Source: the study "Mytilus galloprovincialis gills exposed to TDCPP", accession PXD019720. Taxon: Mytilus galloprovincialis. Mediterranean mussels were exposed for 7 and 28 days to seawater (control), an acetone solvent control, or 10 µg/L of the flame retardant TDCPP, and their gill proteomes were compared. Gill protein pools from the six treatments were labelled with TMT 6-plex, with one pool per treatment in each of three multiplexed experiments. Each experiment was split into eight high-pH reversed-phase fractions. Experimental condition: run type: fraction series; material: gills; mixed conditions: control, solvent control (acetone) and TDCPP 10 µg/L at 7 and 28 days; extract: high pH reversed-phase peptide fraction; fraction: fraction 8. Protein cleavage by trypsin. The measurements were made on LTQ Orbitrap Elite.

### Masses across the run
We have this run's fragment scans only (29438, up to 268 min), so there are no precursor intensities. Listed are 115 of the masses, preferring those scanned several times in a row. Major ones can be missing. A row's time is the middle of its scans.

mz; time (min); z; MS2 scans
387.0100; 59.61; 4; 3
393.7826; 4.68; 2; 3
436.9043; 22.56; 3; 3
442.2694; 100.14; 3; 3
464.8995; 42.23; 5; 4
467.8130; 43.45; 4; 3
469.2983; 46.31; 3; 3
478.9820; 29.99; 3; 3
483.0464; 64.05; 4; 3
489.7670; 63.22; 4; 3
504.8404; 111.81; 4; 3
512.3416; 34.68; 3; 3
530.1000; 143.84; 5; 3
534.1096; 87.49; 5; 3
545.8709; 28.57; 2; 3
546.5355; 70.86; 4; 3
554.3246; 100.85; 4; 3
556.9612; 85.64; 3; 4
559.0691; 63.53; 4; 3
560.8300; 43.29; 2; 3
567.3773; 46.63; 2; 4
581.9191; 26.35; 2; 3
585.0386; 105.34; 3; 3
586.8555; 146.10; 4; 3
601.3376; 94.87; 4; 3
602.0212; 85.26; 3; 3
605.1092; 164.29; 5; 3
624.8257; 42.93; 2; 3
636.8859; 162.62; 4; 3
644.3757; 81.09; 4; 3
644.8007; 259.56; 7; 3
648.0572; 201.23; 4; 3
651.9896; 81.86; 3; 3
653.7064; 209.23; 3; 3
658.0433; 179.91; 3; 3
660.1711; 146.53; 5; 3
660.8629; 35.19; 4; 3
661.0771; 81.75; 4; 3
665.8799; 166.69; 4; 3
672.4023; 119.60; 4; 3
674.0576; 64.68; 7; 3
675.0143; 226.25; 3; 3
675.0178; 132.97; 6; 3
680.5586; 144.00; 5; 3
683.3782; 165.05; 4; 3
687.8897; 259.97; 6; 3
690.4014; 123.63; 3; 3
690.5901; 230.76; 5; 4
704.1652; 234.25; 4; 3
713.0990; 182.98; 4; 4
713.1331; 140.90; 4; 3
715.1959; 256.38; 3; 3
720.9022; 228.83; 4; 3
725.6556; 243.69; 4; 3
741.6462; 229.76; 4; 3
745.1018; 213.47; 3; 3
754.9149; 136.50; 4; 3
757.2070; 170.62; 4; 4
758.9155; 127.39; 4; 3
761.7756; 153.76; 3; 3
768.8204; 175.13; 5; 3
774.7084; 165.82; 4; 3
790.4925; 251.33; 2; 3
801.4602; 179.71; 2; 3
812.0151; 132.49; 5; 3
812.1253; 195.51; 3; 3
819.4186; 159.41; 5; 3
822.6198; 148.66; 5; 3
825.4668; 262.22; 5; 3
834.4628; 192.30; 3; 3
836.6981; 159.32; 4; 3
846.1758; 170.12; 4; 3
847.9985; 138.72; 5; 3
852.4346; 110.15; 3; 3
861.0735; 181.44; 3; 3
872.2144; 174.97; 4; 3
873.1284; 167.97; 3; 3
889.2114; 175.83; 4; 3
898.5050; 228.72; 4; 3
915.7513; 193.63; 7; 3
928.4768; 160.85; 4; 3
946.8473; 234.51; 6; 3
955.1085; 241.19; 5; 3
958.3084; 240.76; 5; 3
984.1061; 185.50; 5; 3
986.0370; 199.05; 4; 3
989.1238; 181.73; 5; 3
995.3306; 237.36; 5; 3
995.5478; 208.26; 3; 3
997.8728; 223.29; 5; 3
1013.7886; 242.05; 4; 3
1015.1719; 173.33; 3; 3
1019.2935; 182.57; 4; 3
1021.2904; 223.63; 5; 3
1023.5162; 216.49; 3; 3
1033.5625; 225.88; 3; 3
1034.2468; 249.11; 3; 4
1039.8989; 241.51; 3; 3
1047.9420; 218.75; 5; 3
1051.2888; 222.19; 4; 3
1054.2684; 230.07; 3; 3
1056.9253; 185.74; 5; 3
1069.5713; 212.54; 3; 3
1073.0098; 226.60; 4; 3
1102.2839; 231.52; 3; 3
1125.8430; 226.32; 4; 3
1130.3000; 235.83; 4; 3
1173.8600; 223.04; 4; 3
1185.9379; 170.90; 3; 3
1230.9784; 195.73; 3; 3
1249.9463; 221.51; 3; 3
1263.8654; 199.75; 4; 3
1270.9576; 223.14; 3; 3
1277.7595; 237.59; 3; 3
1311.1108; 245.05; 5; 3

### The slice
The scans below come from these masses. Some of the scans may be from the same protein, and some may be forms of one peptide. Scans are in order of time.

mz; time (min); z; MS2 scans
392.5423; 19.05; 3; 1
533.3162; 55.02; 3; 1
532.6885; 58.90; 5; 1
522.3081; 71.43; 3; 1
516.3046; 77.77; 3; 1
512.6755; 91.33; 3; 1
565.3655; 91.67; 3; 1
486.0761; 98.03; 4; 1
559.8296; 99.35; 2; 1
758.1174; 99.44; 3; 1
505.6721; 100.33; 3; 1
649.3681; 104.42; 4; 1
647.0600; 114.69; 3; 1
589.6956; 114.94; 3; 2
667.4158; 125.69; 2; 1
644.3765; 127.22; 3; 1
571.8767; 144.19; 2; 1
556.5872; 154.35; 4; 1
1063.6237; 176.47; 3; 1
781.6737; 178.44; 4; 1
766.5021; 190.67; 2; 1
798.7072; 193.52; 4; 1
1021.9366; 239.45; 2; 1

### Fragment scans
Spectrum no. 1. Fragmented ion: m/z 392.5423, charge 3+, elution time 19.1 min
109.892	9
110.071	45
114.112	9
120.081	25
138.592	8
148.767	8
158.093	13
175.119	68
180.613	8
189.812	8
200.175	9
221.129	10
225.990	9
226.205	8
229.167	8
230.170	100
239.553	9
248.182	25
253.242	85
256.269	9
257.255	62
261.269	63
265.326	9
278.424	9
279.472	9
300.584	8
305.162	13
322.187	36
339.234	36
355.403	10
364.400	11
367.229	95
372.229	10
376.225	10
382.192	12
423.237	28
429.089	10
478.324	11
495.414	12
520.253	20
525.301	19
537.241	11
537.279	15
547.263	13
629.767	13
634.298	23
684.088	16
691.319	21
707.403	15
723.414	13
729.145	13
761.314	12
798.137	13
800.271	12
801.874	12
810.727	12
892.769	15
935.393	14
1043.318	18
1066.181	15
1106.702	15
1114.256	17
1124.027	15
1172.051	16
Proposed peptides:
- [+229.1629]-HTGNNTFR (0.99)
Source protein: Enabled (MGAL_10B029525, A0A8B6FUH7)
Labelled peaks:
  175.119 y1
  322.187 y2
  423.237 y3
  537.279 y4
  367.229 b1
  525.301 b3
  158.093 y1-NH3
  305.162 y2-NH3
  520.253 y4-NH3
  634.298 y5-NH3
  691.319 y6-NH3
  339.234 a1
  110.071 immonium H
  120.081 immonium F
  230.170 cleaved tag

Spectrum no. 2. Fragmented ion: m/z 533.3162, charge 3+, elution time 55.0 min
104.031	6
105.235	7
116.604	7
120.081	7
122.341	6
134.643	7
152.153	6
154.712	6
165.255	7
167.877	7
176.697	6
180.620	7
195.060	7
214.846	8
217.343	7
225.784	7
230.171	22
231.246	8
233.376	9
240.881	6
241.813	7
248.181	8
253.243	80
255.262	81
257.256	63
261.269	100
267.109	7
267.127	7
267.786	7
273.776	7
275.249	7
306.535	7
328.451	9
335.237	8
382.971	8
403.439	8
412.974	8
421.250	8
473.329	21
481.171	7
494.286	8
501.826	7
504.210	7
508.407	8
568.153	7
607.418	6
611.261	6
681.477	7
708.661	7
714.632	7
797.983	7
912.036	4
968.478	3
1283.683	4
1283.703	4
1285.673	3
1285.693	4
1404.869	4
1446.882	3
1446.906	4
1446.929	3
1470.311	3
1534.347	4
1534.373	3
Proposed peptides: not identified

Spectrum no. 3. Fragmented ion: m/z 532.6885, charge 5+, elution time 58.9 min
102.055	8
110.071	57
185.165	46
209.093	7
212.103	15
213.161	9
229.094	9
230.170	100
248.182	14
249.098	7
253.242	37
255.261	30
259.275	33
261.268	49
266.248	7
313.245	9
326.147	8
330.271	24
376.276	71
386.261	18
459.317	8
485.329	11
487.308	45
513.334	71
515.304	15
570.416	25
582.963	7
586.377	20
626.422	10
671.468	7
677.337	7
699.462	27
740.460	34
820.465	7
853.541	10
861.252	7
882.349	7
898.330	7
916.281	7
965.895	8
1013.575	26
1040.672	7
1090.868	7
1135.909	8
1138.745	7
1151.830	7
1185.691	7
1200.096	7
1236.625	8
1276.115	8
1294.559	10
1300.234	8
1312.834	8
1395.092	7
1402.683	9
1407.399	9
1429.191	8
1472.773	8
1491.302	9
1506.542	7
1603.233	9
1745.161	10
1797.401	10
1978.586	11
Proposed peptides:
- LVK[+229.1629]EPNNQGGNEHC[+57.0215]INIHK[+229.1629] (0.99)
Source protein: C-type lectin domain-containing protein (MGAL_10B027282, A0A8B6EW47)
Labelled peaks:
  376.276 y1
  513.334 y2
  626.422 y3
  740.460 y4
  853.541 y5
  1013.575 y6
  213.161 b2
  570.416 b3
  699.462 b4
  185.165 a2
  671.468 a4
  229.094 internal-GGN
  326.147 internal-PNN
  586.377 internal-VK[+229.1629]E
  102.055 immonium E
  110.071 immonium H
  230.170 cleaved tag

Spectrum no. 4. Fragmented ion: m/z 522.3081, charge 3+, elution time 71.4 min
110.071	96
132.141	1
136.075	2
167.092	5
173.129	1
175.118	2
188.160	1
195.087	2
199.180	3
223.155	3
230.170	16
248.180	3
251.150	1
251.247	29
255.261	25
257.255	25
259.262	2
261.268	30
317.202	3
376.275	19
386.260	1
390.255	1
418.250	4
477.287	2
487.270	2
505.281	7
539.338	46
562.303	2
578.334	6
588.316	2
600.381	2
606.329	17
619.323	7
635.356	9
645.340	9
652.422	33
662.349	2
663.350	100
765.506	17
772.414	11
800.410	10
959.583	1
Proposed peptides:
- [+229.1629]-STSTGHLIYK[+229.1629] (0.99)
Source protein: Elongation factor 1-alpha (EF1-alpha, Q6BD10)
Labelled peaks:
  376.275 y1
  539.338 y2
  652.422 y3
  765.506 y4
  959.583 y6
  317.202 b1
  418.250 b2
  505.281 b3
  606.329 b4
  663.350 b5
  800.410 b6
  487.270 b3-H2O
  588.316 b4-H2O
  645.340 b5-H2O
  390.255 a2
  477.287 a3
  578.334 a4
  635.356 a5
  772.414 a6
  167.092 internal-GH-CO
  195.087 internal-GH
  223.155 internal-HL-CO
  251.150 internal-HL
  110.071 immonium H
  136.075 immonium Y
  230.170 cleaved tag

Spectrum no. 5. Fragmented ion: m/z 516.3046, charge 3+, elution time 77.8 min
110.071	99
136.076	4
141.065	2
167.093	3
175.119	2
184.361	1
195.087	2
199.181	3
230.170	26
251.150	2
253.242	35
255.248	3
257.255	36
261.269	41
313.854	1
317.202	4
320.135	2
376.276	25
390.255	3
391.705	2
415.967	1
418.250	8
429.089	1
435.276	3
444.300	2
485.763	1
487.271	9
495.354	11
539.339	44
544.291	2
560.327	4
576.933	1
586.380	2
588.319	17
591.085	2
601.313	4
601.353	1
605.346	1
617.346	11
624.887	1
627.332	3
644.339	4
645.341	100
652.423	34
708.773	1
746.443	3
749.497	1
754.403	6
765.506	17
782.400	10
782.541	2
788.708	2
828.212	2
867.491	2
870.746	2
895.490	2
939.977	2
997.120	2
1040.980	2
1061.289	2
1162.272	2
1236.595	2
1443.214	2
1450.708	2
Relative to scan 4, this peptide measures about 18.01 Da lighter. Shared peaks include that scan's b1, b2, y1, y2, y3 and y4. Shifted by that mass: that scan's b3 to 487.271, b4 to 588.319, b5 to 645.341, b6 to 782.400.
Proposed peptides:
- [+229.1629]-STS[-18.0106]TGHLIYK[+229.1629] (0.60)
- [+229.1629]-STST[-18.0106]GHLIYK[+229.1629] (0.25)
Source protein: Elongation factor 1-alpha (EF1-alpha, Q6BD10)
Labelled peaks, taking the likeliest candidate:
  376.276 y1
  539.339 y2
  652.423 y3
  765.506 y4
  317.202 b1
  418.250 b2
  487.271 b3
  588.319 b4
  645.341 b5
  782.400 b6
  391.705 b6^2
  895.490 b7
  627.332 b5-H2O
  390.255 a2
  560.327 a4
  617.346 a5
  754.403 a6
  867.491 a7
  167.093 internal-GH-CO
  195.087 internal-GH
  251.150 internal-HL
  110.071 immonium H
  136.076 immonium Y
  230.170 cleaved tag

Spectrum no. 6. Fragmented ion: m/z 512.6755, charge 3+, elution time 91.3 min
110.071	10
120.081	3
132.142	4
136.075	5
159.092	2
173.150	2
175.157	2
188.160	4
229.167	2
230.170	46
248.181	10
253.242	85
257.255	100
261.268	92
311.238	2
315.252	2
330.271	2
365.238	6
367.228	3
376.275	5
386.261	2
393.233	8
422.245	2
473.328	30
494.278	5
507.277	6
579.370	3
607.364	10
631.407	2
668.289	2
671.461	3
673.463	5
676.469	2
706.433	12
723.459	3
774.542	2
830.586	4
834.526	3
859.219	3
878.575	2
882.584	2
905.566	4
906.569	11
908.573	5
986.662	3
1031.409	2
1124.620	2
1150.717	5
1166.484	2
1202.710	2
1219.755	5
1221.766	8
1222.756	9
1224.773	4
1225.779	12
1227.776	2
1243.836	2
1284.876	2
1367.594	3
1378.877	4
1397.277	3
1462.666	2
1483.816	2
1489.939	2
Proposed peptides:
- [+229.1629]-YTLVK[+229.1629]PK[+229.1629] (0.90)
Source protein: Apextrin-like protein (apelB, G0YL86)
Labelled peaks:
  376.275 y1
  473.328 y2
  830.586 y3
  393.233 b1
  494.278 b2
  607.364 b3
  706.433 b4
  365.238 a1
  579.370 a3
  136.075 immonium Y
  230.170 cleaved tag

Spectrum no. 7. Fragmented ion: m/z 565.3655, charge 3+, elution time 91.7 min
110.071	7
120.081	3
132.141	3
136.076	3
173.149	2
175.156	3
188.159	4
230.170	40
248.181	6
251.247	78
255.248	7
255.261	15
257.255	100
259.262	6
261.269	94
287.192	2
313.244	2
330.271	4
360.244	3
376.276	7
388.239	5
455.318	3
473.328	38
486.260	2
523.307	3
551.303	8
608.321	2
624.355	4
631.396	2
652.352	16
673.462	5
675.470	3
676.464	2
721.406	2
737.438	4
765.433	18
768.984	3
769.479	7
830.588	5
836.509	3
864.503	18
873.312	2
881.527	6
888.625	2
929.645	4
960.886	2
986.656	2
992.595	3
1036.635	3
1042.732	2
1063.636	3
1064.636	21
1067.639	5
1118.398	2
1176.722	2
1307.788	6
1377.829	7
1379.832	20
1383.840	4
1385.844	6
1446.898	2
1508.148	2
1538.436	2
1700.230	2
Relative to scan 6, this peptide measures about 158.07 Da heavier. The peaks in common include scan 6's y1, y2 and y3. Moved by the same mass: that scan's b1 to 551.303 (b3 here), b2 to 652.352 (b4 here), b3 to 765.433 (b5 here), b4 to 864.503 (b6 here).
Proposed peptides:
- [+229.1629]-GTYTLVK[+229.1629]PK[+229.1629] (0.99)
Source protein: a variant or close relative of Apextrin-like protein (apelB, G0YL86)
Labelled peaks:
  376.276 y1
  473.328 y2
  830.588 y3
  1042.732 y5
  287.192 b1
  388.239 b2
  551.303 b3
  652.352 b4
  765.433 b5
  864.503 b6
  455.318 y2-H2O
  360.244 a2
  523.307 a3
  624.355 a4
  737.438 a5
  836.509 a6
  136.076 immonium Y
  230.170 cleaved tag

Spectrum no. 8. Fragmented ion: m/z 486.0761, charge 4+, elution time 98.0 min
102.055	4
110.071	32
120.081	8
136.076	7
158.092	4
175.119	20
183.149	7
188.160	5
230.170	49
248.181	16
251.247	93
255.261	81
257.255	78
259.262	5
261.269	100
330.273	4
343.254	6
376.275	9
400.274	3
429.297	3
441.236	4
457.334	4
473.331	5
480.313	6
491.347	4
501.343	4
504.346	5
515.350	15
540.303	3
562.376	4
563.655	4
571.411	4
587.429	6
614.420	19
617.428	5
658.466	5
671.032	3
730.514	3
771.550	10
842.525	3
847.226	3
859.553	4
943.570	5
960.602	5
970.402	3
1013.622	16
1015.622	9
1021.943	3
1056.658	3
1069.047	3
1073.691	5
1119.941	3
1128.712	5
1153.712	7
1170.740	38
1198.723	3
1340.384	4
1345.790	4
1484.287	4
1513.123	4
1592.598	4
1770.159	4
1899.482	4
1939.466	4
Proposed peptides:
- [+229.1629]-K[+229.1629]ALPLTEVVK[+229.1629]R (0.99)
Source protein: E1 ubiquitin-activating enzyme (MGAL_10B049942, A0A8B6GA99)
Labelled peaks:
  175.119 y1
  730.514 y4
  859.553 y5
  960.602 y6
  1073.691 y7
  1170.740 y8
  587.429 b1
  658.466 b2
  771.550 b3
  491.347 b5^2
  158.092 y1-NH3
  515.350 y2-NH3
  614.420 y3-NH3
  842.525 y5-NH3
  943.570 y6-NH3
  1056.658 y7-NH3
  1153.712 y8-NH3
  102.055 immonium E
  230.170 cleaved tag

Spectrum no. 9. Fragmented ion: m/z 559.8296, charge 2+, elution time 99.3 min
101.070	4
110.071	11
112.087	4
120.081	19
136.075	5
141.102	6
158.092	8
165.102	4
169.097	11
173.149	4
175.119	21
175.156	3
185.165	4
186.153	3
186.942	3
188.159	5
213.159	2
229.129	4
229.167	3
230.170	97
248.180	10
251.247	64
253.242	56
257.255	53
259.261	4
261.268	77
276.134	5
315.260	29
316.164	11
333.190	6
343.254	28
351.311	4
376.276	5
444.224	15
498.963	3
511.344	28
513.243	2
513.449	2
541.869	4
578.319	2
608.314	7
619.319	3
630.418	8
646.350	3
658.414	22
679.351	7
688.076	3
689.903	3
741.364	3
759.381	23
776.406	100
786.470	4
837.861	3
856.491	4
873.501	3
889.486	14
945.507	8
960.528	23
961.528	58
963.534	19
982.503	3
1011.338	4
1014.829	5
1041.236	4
Proposed peptides:
- [+229.1629]-LPAFQSAR (0.99)
Source protein: Transgelin (MGAL_10B079696, A0A8B6CXP9)
Labelled peaks:
  175.119 y1
  333.190 y3
  608.314 y5
  679.351 y6
  776.406 y7
  343.254 b1
  511.344 b3
  658.414 b4
  786.470 b5
  873.501 b6
  158.092 y1-NH3
  229.129 y2-NH3
  316.164 y3-NH3
  444.224 y4-NH3
  759.381 y7-NH3
  315.260 a1
  630.418 a4
  101.070 immonium Q
  112.087 immonium R-NH3
  120.081 immonium F
  230.170 cleaved tag

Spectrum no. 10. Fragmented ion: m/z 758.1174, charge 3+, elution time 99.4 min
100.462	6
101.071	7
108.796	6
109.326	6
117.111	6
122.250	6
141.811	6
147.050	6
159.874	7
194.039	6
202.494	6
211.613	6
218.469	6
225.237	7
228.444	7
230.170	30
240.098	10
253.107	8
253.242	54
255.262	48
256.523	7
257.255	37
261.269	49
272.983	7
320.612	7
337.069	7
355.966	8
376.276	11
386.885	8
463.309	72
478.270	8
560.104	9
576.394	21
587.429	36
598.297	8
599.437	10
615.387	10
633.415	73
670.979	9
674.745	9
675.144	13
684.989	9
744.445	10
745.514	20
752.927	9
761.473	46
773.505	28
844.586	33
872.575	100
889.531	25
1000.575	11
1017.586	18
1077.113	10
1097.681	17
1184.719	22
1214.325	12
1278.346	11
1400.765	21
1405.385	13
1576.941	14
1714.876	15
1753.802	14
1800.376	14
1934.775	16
Proposed peptides:
- [+229.1629]-K[+229.1629]WVPAGSAQQQGLSK[+229.1629] (0.99)
Source protein: Enabled (MGAL_10B029525, A0A8B6FUH7)
Labelled peaks:
  376.276 y1
  463.309 y2
  576.394 y3
  633.415 y4
  761.473 y5
  889.531 y6
  1017.586 y7
  1400.765 y12
  587.429 b1
  773.505 b2
  872.575 b3
  1097.681 b6
  1184.719 b7
  744.445 y5-NH3
  745.514 a2
  844.586 a3
  101.071 immonium Q
  230.170 cleaved tag

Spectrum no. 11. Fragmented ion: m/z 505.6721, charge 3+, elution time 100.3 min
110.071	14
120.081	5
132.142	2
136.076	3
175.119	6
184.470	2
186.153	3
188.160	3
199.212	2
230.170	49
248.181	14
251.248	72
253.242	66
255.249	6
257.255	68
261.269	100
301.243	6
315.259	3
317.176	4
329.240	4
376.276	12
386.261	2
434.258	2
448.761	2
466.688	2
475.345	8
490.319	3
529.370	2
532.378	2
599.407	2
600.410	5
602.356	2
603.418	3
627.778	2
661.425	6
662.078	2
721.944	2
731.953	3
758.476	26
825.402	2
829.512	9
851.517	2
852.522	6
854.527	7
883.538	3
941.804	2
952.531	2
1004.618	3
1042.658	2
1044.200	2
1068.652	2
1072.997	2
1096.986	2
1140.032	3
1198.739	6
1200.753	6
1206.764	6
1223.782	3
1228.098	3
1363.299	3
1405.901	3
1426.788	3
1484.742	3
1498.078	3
Proposed peptides:
- [+229.1629]-VK[+229.1629]APWVK[+229.1629] (0.90)
Source protein: D-amino-acid oxidase (MGAL_10B010432, A0A8B6CHT6)
Labelled peaks:
  376.276 y1
  475.345 y2
  661.425 y3
  758.476 y4
  829.512 y5
  329.240 b1
  301.243 a1
  230.170 cleaved tag

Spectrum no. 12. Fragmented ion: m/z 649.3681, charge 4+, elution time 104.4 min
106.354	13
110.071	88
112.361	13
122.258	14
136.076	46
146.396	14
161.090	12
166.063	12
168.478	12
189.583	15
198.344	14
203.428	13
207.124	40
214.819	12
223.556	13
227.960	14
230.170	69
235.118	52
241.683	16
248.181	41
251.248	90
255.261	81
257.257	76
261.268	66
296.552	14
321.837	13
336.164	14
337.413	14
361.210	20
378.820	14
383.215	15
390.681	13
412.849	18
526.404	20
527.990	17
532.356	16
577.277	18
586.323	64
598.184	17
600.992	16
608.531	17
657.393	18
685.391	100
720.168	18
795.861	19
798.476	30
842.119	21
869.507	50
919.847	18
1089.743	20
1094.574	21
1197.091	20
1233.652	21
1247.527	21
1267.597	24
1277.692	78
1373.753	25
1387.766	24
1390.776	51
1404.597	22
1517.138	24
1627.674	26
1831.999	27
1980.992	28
Proposed peptides:
- [+229.1629]-MPQVLATPHLGASTTEAQK[+229.1629]R (0.90)
Source protein: D-3-phosphoglycerate dehydrogenase (MGAL_10B088434, A0A8B6CAF7)
Labelled peaks:
  1277.692 y10
  1390.776 y11
  361.210 b1
  586.323 b3
  685.391 b4
  798.476 b5
  869.507 b6
  1373.753 y11-NH3
  657.393 a4
  336.164 internal-TPH
  110.071 immonium H
  230.170 cleaved tag

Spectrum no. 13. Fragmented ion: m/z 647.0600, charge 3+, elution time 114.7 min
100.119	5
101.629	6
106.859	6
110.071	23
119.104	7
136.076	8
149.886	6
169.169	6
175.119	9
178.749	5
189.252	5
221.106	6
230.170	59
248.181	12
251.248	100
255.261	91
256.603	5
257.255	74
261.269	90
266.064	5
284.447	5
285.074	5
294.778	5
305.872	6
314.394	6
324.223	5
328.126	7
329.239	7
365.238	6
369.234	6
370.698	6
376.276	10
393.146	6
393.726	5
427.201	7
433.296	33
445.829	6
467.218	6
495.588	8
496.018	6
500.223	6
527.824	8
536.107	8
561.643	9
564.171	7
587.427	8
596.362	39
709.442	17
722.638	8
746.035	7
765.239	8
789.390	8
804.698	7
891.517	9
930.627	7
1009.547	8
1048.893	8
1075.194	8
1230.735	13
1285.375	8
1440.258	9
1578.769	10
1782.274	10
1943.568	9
Proposed peptides:
- [+229.1629]-K[+229.1629]VLMGNELYGK[+229.1629] (0.99)
Source protein: D-3-phosphoglycerate dehydrogenase (MGAL_10B088434, A0A8B6CAF7)
Labelled peaks:
  376.276 y1
  433.296 y2
  596.362 y3
  709.442 y4
  1009.547 y7
  587.427 b1
  930.627 b4
  1230.735 b7
  136.076 immonium Y
  230.170 cleaved tag

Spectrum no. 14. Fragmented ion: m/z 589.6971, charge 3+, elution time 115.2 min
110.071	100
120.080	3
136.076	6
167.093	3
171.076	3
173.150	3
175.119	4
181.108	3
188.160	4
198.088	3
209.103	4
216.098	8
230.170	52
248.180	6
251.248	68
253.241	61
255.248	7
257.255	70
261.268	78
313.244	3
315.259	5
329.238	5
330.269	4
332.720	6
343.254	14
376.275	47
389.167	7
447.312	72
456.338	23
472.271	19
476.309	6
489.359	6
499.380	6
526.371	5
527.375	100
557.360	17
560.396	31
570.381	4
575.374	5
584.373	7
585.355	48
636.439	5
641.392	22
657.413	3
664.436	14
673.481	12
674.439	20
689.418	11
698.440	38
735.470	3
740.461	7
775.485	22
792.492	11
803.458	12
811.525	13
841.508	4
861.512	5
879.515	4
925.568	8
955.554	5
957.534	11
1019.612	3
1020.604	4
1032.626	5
Proposed peptides:
- [+229.1629]-AGNILLNTVGHAK[+229.1629] via the M+1 peak (0.99)
Source protein: non-specific serine/threonine protein kinase (MGAL_10B033857, A0A8B6EM96)
Labelled peaks:
  376.275 y1
  447.312 y2
  584.373 y3
  641.392 y4
  740.461 y5
  841.508 y6
  955.554 y7
  472.271 b3
  585.355 b4
  698.440 b5
  811.525 b6
  925.568 b7
  557.360 a4
  110.071 immonium H
  230.170 cleaved tag
Another precursor seems to contribute: [+229.1629]-LIAHAGSLTNLAK[+229.1629], 3+, precursor 589.70. Ions: b2 456.338, b3 527.375, y3 560.396, b4 664.436, y4 674.439, b5 735.470, y5 775.485, b6 792.492, y8 1032.626

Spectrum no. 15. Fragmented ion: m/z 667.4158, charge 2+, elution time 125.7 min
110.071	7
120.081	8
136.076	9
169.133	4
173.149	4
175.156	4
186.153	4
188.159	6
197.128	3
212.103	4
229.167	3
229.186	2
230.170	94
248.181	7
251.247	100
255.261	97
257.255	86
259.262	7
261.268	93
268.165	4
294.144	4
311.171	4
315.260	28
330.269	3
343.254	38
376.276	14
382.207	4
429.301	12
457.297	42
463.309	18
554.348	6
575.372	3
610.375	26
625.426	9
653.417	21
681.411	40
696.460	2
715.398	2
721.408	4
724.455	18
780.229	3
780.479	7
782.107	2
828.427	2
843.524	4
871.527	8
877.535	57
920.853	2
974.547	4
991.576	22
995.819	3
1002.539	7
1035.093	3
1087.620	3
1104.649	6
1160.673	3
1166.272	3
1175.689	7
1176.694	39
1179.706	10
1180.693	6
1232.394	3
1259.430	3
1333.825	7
Proposed peptides:
- [+229.1629]-LNPVAFSK[+229.1629] (0.99)
Source protein: Dynactin 2 (MGAL_10B003874, A0A8B6GFK9)
Labelled peaks:
  376.276 y1
  463.309 y2
  610.375 y3
  681.411 y4
  780.479 y5
  877.535 y6
  991.576 y7
  343.254 b1
  457.297 b2
  554.348 b3
  653.417 b4
  724.455 b5
  871.527 b6
  974.547 y7-NH3
  315.260 a1
  429.301 a2
  625.426 a4
  696.460 a5
  843.524 a6
  1333.825 parent
  268.165 internal-PVA
  311.171 internal-NPV
  382.207 internal-NPVA
  120.081 immonium F
  230.170 cleaved tag

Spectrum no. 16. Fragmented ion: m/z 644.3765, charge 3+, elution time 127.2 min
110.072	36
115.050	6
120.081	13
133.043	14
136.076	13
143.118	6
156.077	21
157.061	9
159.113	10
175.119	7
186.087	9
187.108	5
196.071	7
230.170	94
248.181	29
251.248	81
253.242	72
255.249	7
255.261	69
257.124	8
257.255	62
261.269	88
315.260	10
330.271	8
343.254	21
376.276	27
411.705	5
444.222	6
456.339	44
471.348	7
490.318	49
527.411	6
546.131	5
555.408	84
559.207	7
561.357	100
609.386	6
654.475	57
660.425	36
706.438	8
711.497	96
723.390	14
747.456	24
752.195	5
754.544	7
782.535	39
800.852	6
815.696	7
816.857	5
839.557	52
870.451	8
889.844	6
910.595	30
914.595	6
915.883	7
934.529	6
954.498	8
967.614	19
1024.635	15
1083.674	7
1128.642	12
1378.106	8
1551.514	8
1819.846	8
Proposed peptides:
- [+229.1629]-ILVVGAGAGGC[+57.0215]SVANK[+229.1629] (0.99)
Source protein: Sulfide:quinone oxidoreductase, mitochondrial (MGAL_10B057664, A0A8B6H7H1)
Labelled peaks:
  376.276 y1
  490.318 y2
  561.357 y3
  660.425 y4
  747.456 y5
  343.254 b1
  456.339 b2
  555.408 b3
  654.475 b4
  711.497 b5
  782.535 b6
  839.557 b7
  910.595 b8
  967.614 b9
  1024.635 b10
  315.260 a1
  527.411 a3
  754.544 a6
  115.050 internal-GG
  159.113 internal-SV-CO
  186.087 internal-AN
  187.108 internal-SV
  257.124 internal-GAGA
  133.043 immonium C(cam)
  230.170 cleaved tag

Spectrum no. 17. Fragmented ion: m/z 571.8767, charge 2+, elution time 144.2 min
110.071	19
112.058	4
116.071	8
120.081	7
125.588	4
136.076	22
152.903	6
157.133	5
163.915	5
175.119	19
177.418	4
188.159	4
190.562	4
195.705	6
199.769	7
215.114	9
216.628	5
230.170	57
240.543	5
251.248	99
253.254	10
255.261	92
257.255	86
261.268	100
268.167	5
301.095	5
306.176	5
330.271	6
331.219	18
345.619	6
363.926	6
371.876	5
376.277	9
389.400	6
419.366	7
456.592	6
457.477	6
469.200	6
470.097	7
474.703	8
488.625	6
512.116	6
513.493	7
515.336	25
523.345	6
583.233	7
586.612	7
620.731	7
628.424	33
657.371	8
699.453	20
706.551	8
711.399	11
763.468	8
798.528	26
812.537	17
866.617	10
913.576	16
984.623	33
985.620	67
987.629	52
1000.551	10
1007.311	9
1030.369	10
Proposed peptides:
- [+229.1629]-TLAIIGLGR (0.90)
Source protein: D-3-phosphoglycerate dehydrogenase (MGAL_10B088434, A0A8B6CAF7)
Labelled peaks:
  175.119 y1
  699.453 y7
  812.537 y8
  331.219 b1
  515.336 b3
  628.424 b4
  798.528 b6
  215.114 y2-NH3
  230.170 cleaved tag

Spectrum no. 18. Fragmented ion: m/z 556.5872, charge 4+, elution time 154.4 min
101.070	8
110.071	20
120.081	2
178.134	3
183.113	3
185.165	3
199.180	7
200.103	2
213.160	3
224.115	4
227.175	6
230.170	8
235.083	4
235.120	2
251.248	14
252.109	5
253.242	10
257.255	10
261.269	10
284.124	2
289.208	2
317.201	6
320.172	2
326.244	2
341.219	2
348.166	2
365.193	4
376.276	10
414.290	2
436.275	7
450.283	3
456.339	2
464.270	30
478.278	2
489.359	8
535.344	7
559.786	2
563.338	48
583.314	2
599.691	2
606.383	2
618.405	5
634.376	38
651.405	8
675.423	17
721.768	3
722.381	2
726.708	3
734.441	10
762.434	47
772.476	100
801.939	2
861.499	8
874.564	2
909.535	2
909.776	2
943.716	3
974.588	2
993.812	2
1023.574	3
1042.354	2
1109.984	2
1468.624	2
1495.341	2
Proposed peptides:
- [+229.1629]-SFVAQVIILNHPGEIK[+229.1629] (0.99)
Source protein: Elongation factor 1-alpha (EF1-alpha, Q6BD10)
Labelled peaks:
  376.276 y1
  489.359 y2
  618.405 y3
  675.423 y4
  772.476 y5
  909.535 y6
  1023.574 y7
  317.201 b1
  464.270 b2
  563.338 b3
  634.376 b4
  762.434 b5
  861.499 b6
  974.588 b7
  289.208 a1
  436.275 a2
  535.344 a3
  606.383 a4
  734.441 a5
  185.165 internal-VI-CO
  199.180 internal-II-CO
  200.103 internal-AQ
  213.160 internal-VI
  224.115 internal-NH-CO
  227.175 internal-II
  235.120 internal-HP
  252.109 internal-NH
  284.124 internal-PGE
  326.244 internal-VII
  341.219 internal-QVI
  365.193 internal-LNH
  478.278 internal-ILNH
  101.070 immonium Q
  110.071 immonium H
  120.081 immonium F
  230.170 cleaved tag

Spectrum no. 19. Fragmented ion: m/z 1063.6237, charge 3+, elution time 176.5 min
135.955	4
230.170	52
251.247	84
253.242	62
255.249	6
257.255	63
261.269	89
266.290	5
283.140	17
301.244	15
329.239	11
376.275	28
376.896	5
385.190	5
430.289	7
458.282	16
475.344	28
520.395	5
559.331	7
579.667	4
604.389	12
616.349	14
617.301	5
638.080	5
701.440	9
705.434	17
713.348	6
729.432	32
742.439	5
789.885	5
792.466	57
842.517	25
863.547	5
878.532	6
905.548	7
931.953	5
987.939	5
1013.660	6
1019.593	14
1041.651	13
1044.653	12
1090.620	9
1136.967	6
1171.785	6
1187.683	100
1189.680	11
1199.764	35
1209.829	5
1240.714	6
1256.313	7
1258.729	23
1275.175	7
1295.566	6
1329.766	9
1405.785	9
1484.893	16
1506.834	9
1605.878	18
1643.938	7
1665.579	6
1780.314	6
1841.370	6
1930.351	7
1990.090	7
Proposed peptides:
- [+229.1629]-VETGIIK[+229.1629]PGMVVTFAPANISTEVK[+229.1629] (0.99)
Source protein: Elongation factor 1-alpha (EF1-alpha, Q6BD10)
Labelled peaks:
  376.275 y1
  475.344 y2
  604.389 y3
  705.434 y4
  792.466 y5
  905.548 y6
  1019.593 y7
  1090.620 y8
  1187.683 y9
  1258.729 y10
  1405.785 y11
  1506.834 y12
  1990.090 y17
  329.239 b1
  458.282 b2
  559.331 b3
  616.349 b4
  729.432 b5
  842.517 b6
  1199.764 b7
  1484.893 b10
  1240.714 y10-H2O
  301.244 a1
  430.289 a2
  701.440 a5
  1171.785 a7
  283.140 internal-PAN
  385.190 internal-PGMV
  230.170 cleaved tag

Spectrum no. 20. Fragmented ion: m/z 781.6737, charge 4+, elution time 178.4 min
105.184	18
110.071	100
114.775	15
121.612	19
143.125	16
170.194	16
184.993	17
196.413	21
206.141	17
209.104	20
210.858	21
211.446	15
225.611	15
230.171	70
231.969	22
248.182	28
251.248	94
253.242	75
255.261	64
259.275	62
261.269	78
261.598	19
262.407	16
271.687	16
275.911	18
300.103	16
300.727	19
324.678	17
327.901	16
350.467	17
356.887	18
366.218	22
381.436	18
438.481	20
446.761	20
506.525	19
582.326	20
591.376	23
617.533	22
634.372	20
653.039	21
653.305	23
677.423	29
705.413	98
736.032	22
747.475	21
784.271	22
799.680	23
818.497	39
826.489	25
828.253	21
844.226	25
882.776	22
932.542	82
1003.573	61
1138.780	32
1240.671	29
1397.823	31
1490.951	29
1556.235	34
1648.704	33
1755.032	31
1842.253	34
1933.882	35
Proposed peptides:
- [+229.1629]-SLFGAINAHAMTNALSPESRPWVVLGR (0.60)
Source protein: D-3-phosphoglycerate dehydrogenase (MGAL_10B088434, A0A8B6CAF7), if the peptide is right
Labelled peaks:
  826.489 y7
  634.372 b4
  705.413 b5
  818.497 b6
  932.542 b7
  1003.573 b8
  110.071 immonium H
  230.171 cleaved tag

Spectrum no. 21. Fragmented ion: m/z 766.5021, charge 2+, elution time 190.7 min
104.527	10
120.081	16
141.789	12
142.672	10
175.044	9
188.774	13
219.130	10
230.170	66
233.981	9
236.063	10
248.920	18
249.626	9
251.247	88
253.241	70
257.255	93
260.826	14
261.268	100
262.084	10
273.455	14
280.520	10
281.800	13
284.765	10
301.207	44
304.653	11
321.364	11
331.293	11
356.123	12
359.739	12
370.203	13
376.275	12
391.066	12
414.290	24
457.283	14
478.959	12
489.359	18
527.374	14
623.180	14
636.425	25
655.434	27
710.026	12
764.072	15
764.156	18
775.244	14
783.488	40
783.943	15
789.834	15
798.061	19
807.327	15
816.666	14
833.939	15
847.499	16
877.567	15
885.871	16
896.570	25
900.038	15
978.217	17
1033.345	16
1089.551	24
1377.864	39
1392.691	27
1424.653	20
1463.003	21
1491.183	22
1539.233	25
Proposed peptides:
- [+229.1629]-ALLQQLFLK[+229.1629] (0.99)
Source protein: Protein BCCIP homolog (MGAL_10B076697, A0A8B6EEX1)
Labelled peaks:
  376.275 y1
  489.359 y2
  636.425 y3
  877.567 y5
  301.207 b1
  414.290 b2
  527.374 b3
  655.434 b4
  783.488 b5
  896.570 b6
  120.081 immonium F
  230.170 cleaved tag

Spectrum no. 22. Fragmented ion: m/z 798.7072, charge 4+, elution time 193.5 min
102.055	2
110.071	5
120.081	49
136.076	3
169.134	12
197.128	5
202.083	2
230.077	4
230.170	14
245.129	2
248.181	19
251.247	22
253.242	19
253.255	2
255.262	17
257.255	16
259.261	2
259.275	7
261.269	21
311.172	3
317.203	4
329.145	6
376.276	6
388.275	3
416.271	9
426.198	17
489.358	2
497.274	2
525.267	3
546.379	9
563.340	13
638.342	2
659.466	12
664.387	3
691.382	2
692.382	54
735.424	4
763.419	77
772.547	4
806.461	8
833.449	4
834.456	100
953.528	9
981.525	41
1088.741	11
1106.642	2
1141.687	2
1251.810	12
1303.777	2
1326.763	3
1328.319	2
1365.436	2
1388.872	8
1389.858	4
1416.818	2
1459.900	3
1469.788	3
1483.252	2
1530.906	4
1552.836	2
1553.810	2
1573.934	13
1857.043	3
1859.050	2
Proposed peptides: no reliable match

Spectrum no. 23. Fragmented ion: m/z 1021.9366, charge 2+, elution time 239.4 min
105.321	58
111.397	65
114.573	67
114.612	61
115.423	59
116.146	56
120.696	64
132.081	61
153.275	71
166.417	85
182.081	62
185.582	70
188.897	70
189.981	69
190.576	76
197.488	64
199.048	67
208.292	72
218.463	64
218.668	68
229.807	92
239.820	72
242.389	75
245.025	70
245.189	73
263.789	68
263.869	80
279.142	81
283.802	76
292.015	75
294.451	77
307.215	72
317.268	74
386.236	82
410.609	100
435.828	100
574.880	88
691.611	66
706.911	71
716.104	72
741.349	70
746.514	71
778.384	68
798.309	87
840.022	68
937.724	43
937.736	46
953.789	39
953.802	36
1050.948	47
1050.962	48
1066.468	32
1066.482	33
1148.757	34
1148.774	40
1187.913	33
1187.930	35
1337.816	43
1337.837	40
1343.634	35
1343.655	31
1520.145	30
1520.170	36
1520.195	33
Proposed peptides: unassigned

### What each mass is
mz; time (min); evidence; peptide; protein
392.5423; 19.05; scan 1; [+229.1629]-HTGNNTFR; Enabled (A0A8B6FUH7)
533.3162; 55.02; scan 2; unknown; -
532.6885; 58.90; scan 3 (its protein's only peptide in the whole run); LVK[+229.1629]EPNNQGGNEHC[+57.0215]INIHK[+229.1629]; C-type lectin domain-containing protein (A0A8B6EW47) (rests on one peptide)
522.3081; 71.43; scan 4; [+229.1629]-STSTGHLIYK[+229.1629]; EF1-alpha
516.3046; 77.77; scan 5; [+229.1629]-STS[-18.0106]TGHLIYK[+229.1629] (site uncertain); EF1-alpha
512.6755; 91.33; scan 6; [+229.1629]-YTLVK[+229.1629]PK[+229.1629]; apelB
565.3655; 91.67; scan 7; [+229.1629]-GTYTLVK[+229.1629]PK[+229.1629]; a variant or close relative of apelB
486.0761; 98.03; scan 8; [+229.1629]-K[+229.1629]ALPLTEVVK[+229.1629]R; E1 ubiquitin-activating enzyme (A0A8B6GA99)
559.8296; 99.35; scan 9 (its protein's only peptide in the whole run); [+229.1629]-LPAFQSAR; Transgelin (A0A8B6CXP9) (rests on one peptide)
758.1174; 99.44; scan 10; [+229.1629]-K[+229.1629]WVPAGSAQQQGLSK[+229.1629]; Enabled (A0A8B6FUH7)
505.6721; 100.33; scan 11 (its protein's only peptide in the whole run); [+229.1629]-VK[+229.1629]APWVK[+229.1629]; D-amino-acid oxidase (A0A8B6CHT6) (rests on one peptide)
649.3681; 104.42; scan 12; [+229.1629]-MPQVLATPHLGASTTEAQK[+229.1629]R; D-3-phosphoglycerate dehydrogenase (A0A8B6CAF7)
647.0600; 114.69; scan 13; [+229.1629]-K[+229.1629]VLMGNELYGK[+229.1629]; D-3-phosphoglycerate dehydrogenase (A0A8B6CAF7)
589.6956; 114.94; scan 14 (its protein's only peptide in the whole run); [+229.1629]-AGNILLNTVGHAK[+229.1629] via the M+1 peak; non-specific serine/threonine protein kinase (A0A8B6EM96) (rests on one peptide)
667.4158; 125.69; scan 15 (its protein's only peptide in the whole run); [+229.1629]-LNPVAFSK[+229.1629]; Dynactin 2 (A0A8B6GFK9) (rests on one peptide)
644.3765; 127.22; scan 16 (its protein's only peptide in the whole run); [+229.1629]-ILVVGAGAGGC[+57.0215]SVANK[+229.1629]; Sulfide:quinone oxidoreductase, mitochondrial (A0A8B6H7H1) (rests on one peptide)
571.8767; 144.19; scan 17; [+229.1629]-TLAIIGLGR; D-3-phosphoglycerate dehydrogenase (A0A8B6CAF7)
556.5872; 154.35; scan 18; [+229.1629]-SFVAQVIILNHPGEIK[+229.1629]; EF1-alpha
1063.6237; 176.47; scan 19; [+229.1629]-VETGIIK[+229.1629]PGMVVTFAPANISTEVK[+229.1629]; EF1-alpha
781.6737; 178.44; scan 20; [+229.1629]-SLFGAINAHAMTNALSPESRPWVVLGR (uncertain); D-3-phosphoglycerate dehydrogenase (A0A8B6CAF7), if the peptide is right
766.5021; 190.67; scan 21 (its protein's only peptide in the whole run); [+229.1629]-ALLQQLFLK[+229.1629]; Protein BCCIP homolog (A0A8B6EEX1) (rests on one peptide)
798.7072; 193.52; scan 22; unknown; -
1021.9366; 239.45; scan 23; unknown; -

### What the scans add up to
- Scans 1 and 10: 2 peptides of Enabled (MGAL_10B029525, A0A8B6FUH7). These scans cover residues 27-41 and 47-54 of its 456 residues.
- Scans 4, 5, 18 and 19: 3 peptides of Elongation factor 1-alpha (EF1-alpha, Q6BD10). These scans cover residues 21-30, 267-290 and 339-354 of its 462 residues.
- Scans 6 and 7: 2 peptides of Apextrin-like protein (apelB, G0YL86) or of its close relatives.
- Scans 12, 13 and 17: 3 peptides of D-3-phosphoglycerate dehydrogenase (MGAL_10B088434, A0A8B6CAF7). These scans cover residues 136-155 and 275-294 of its 569 residues. Scan 20 may belong here too.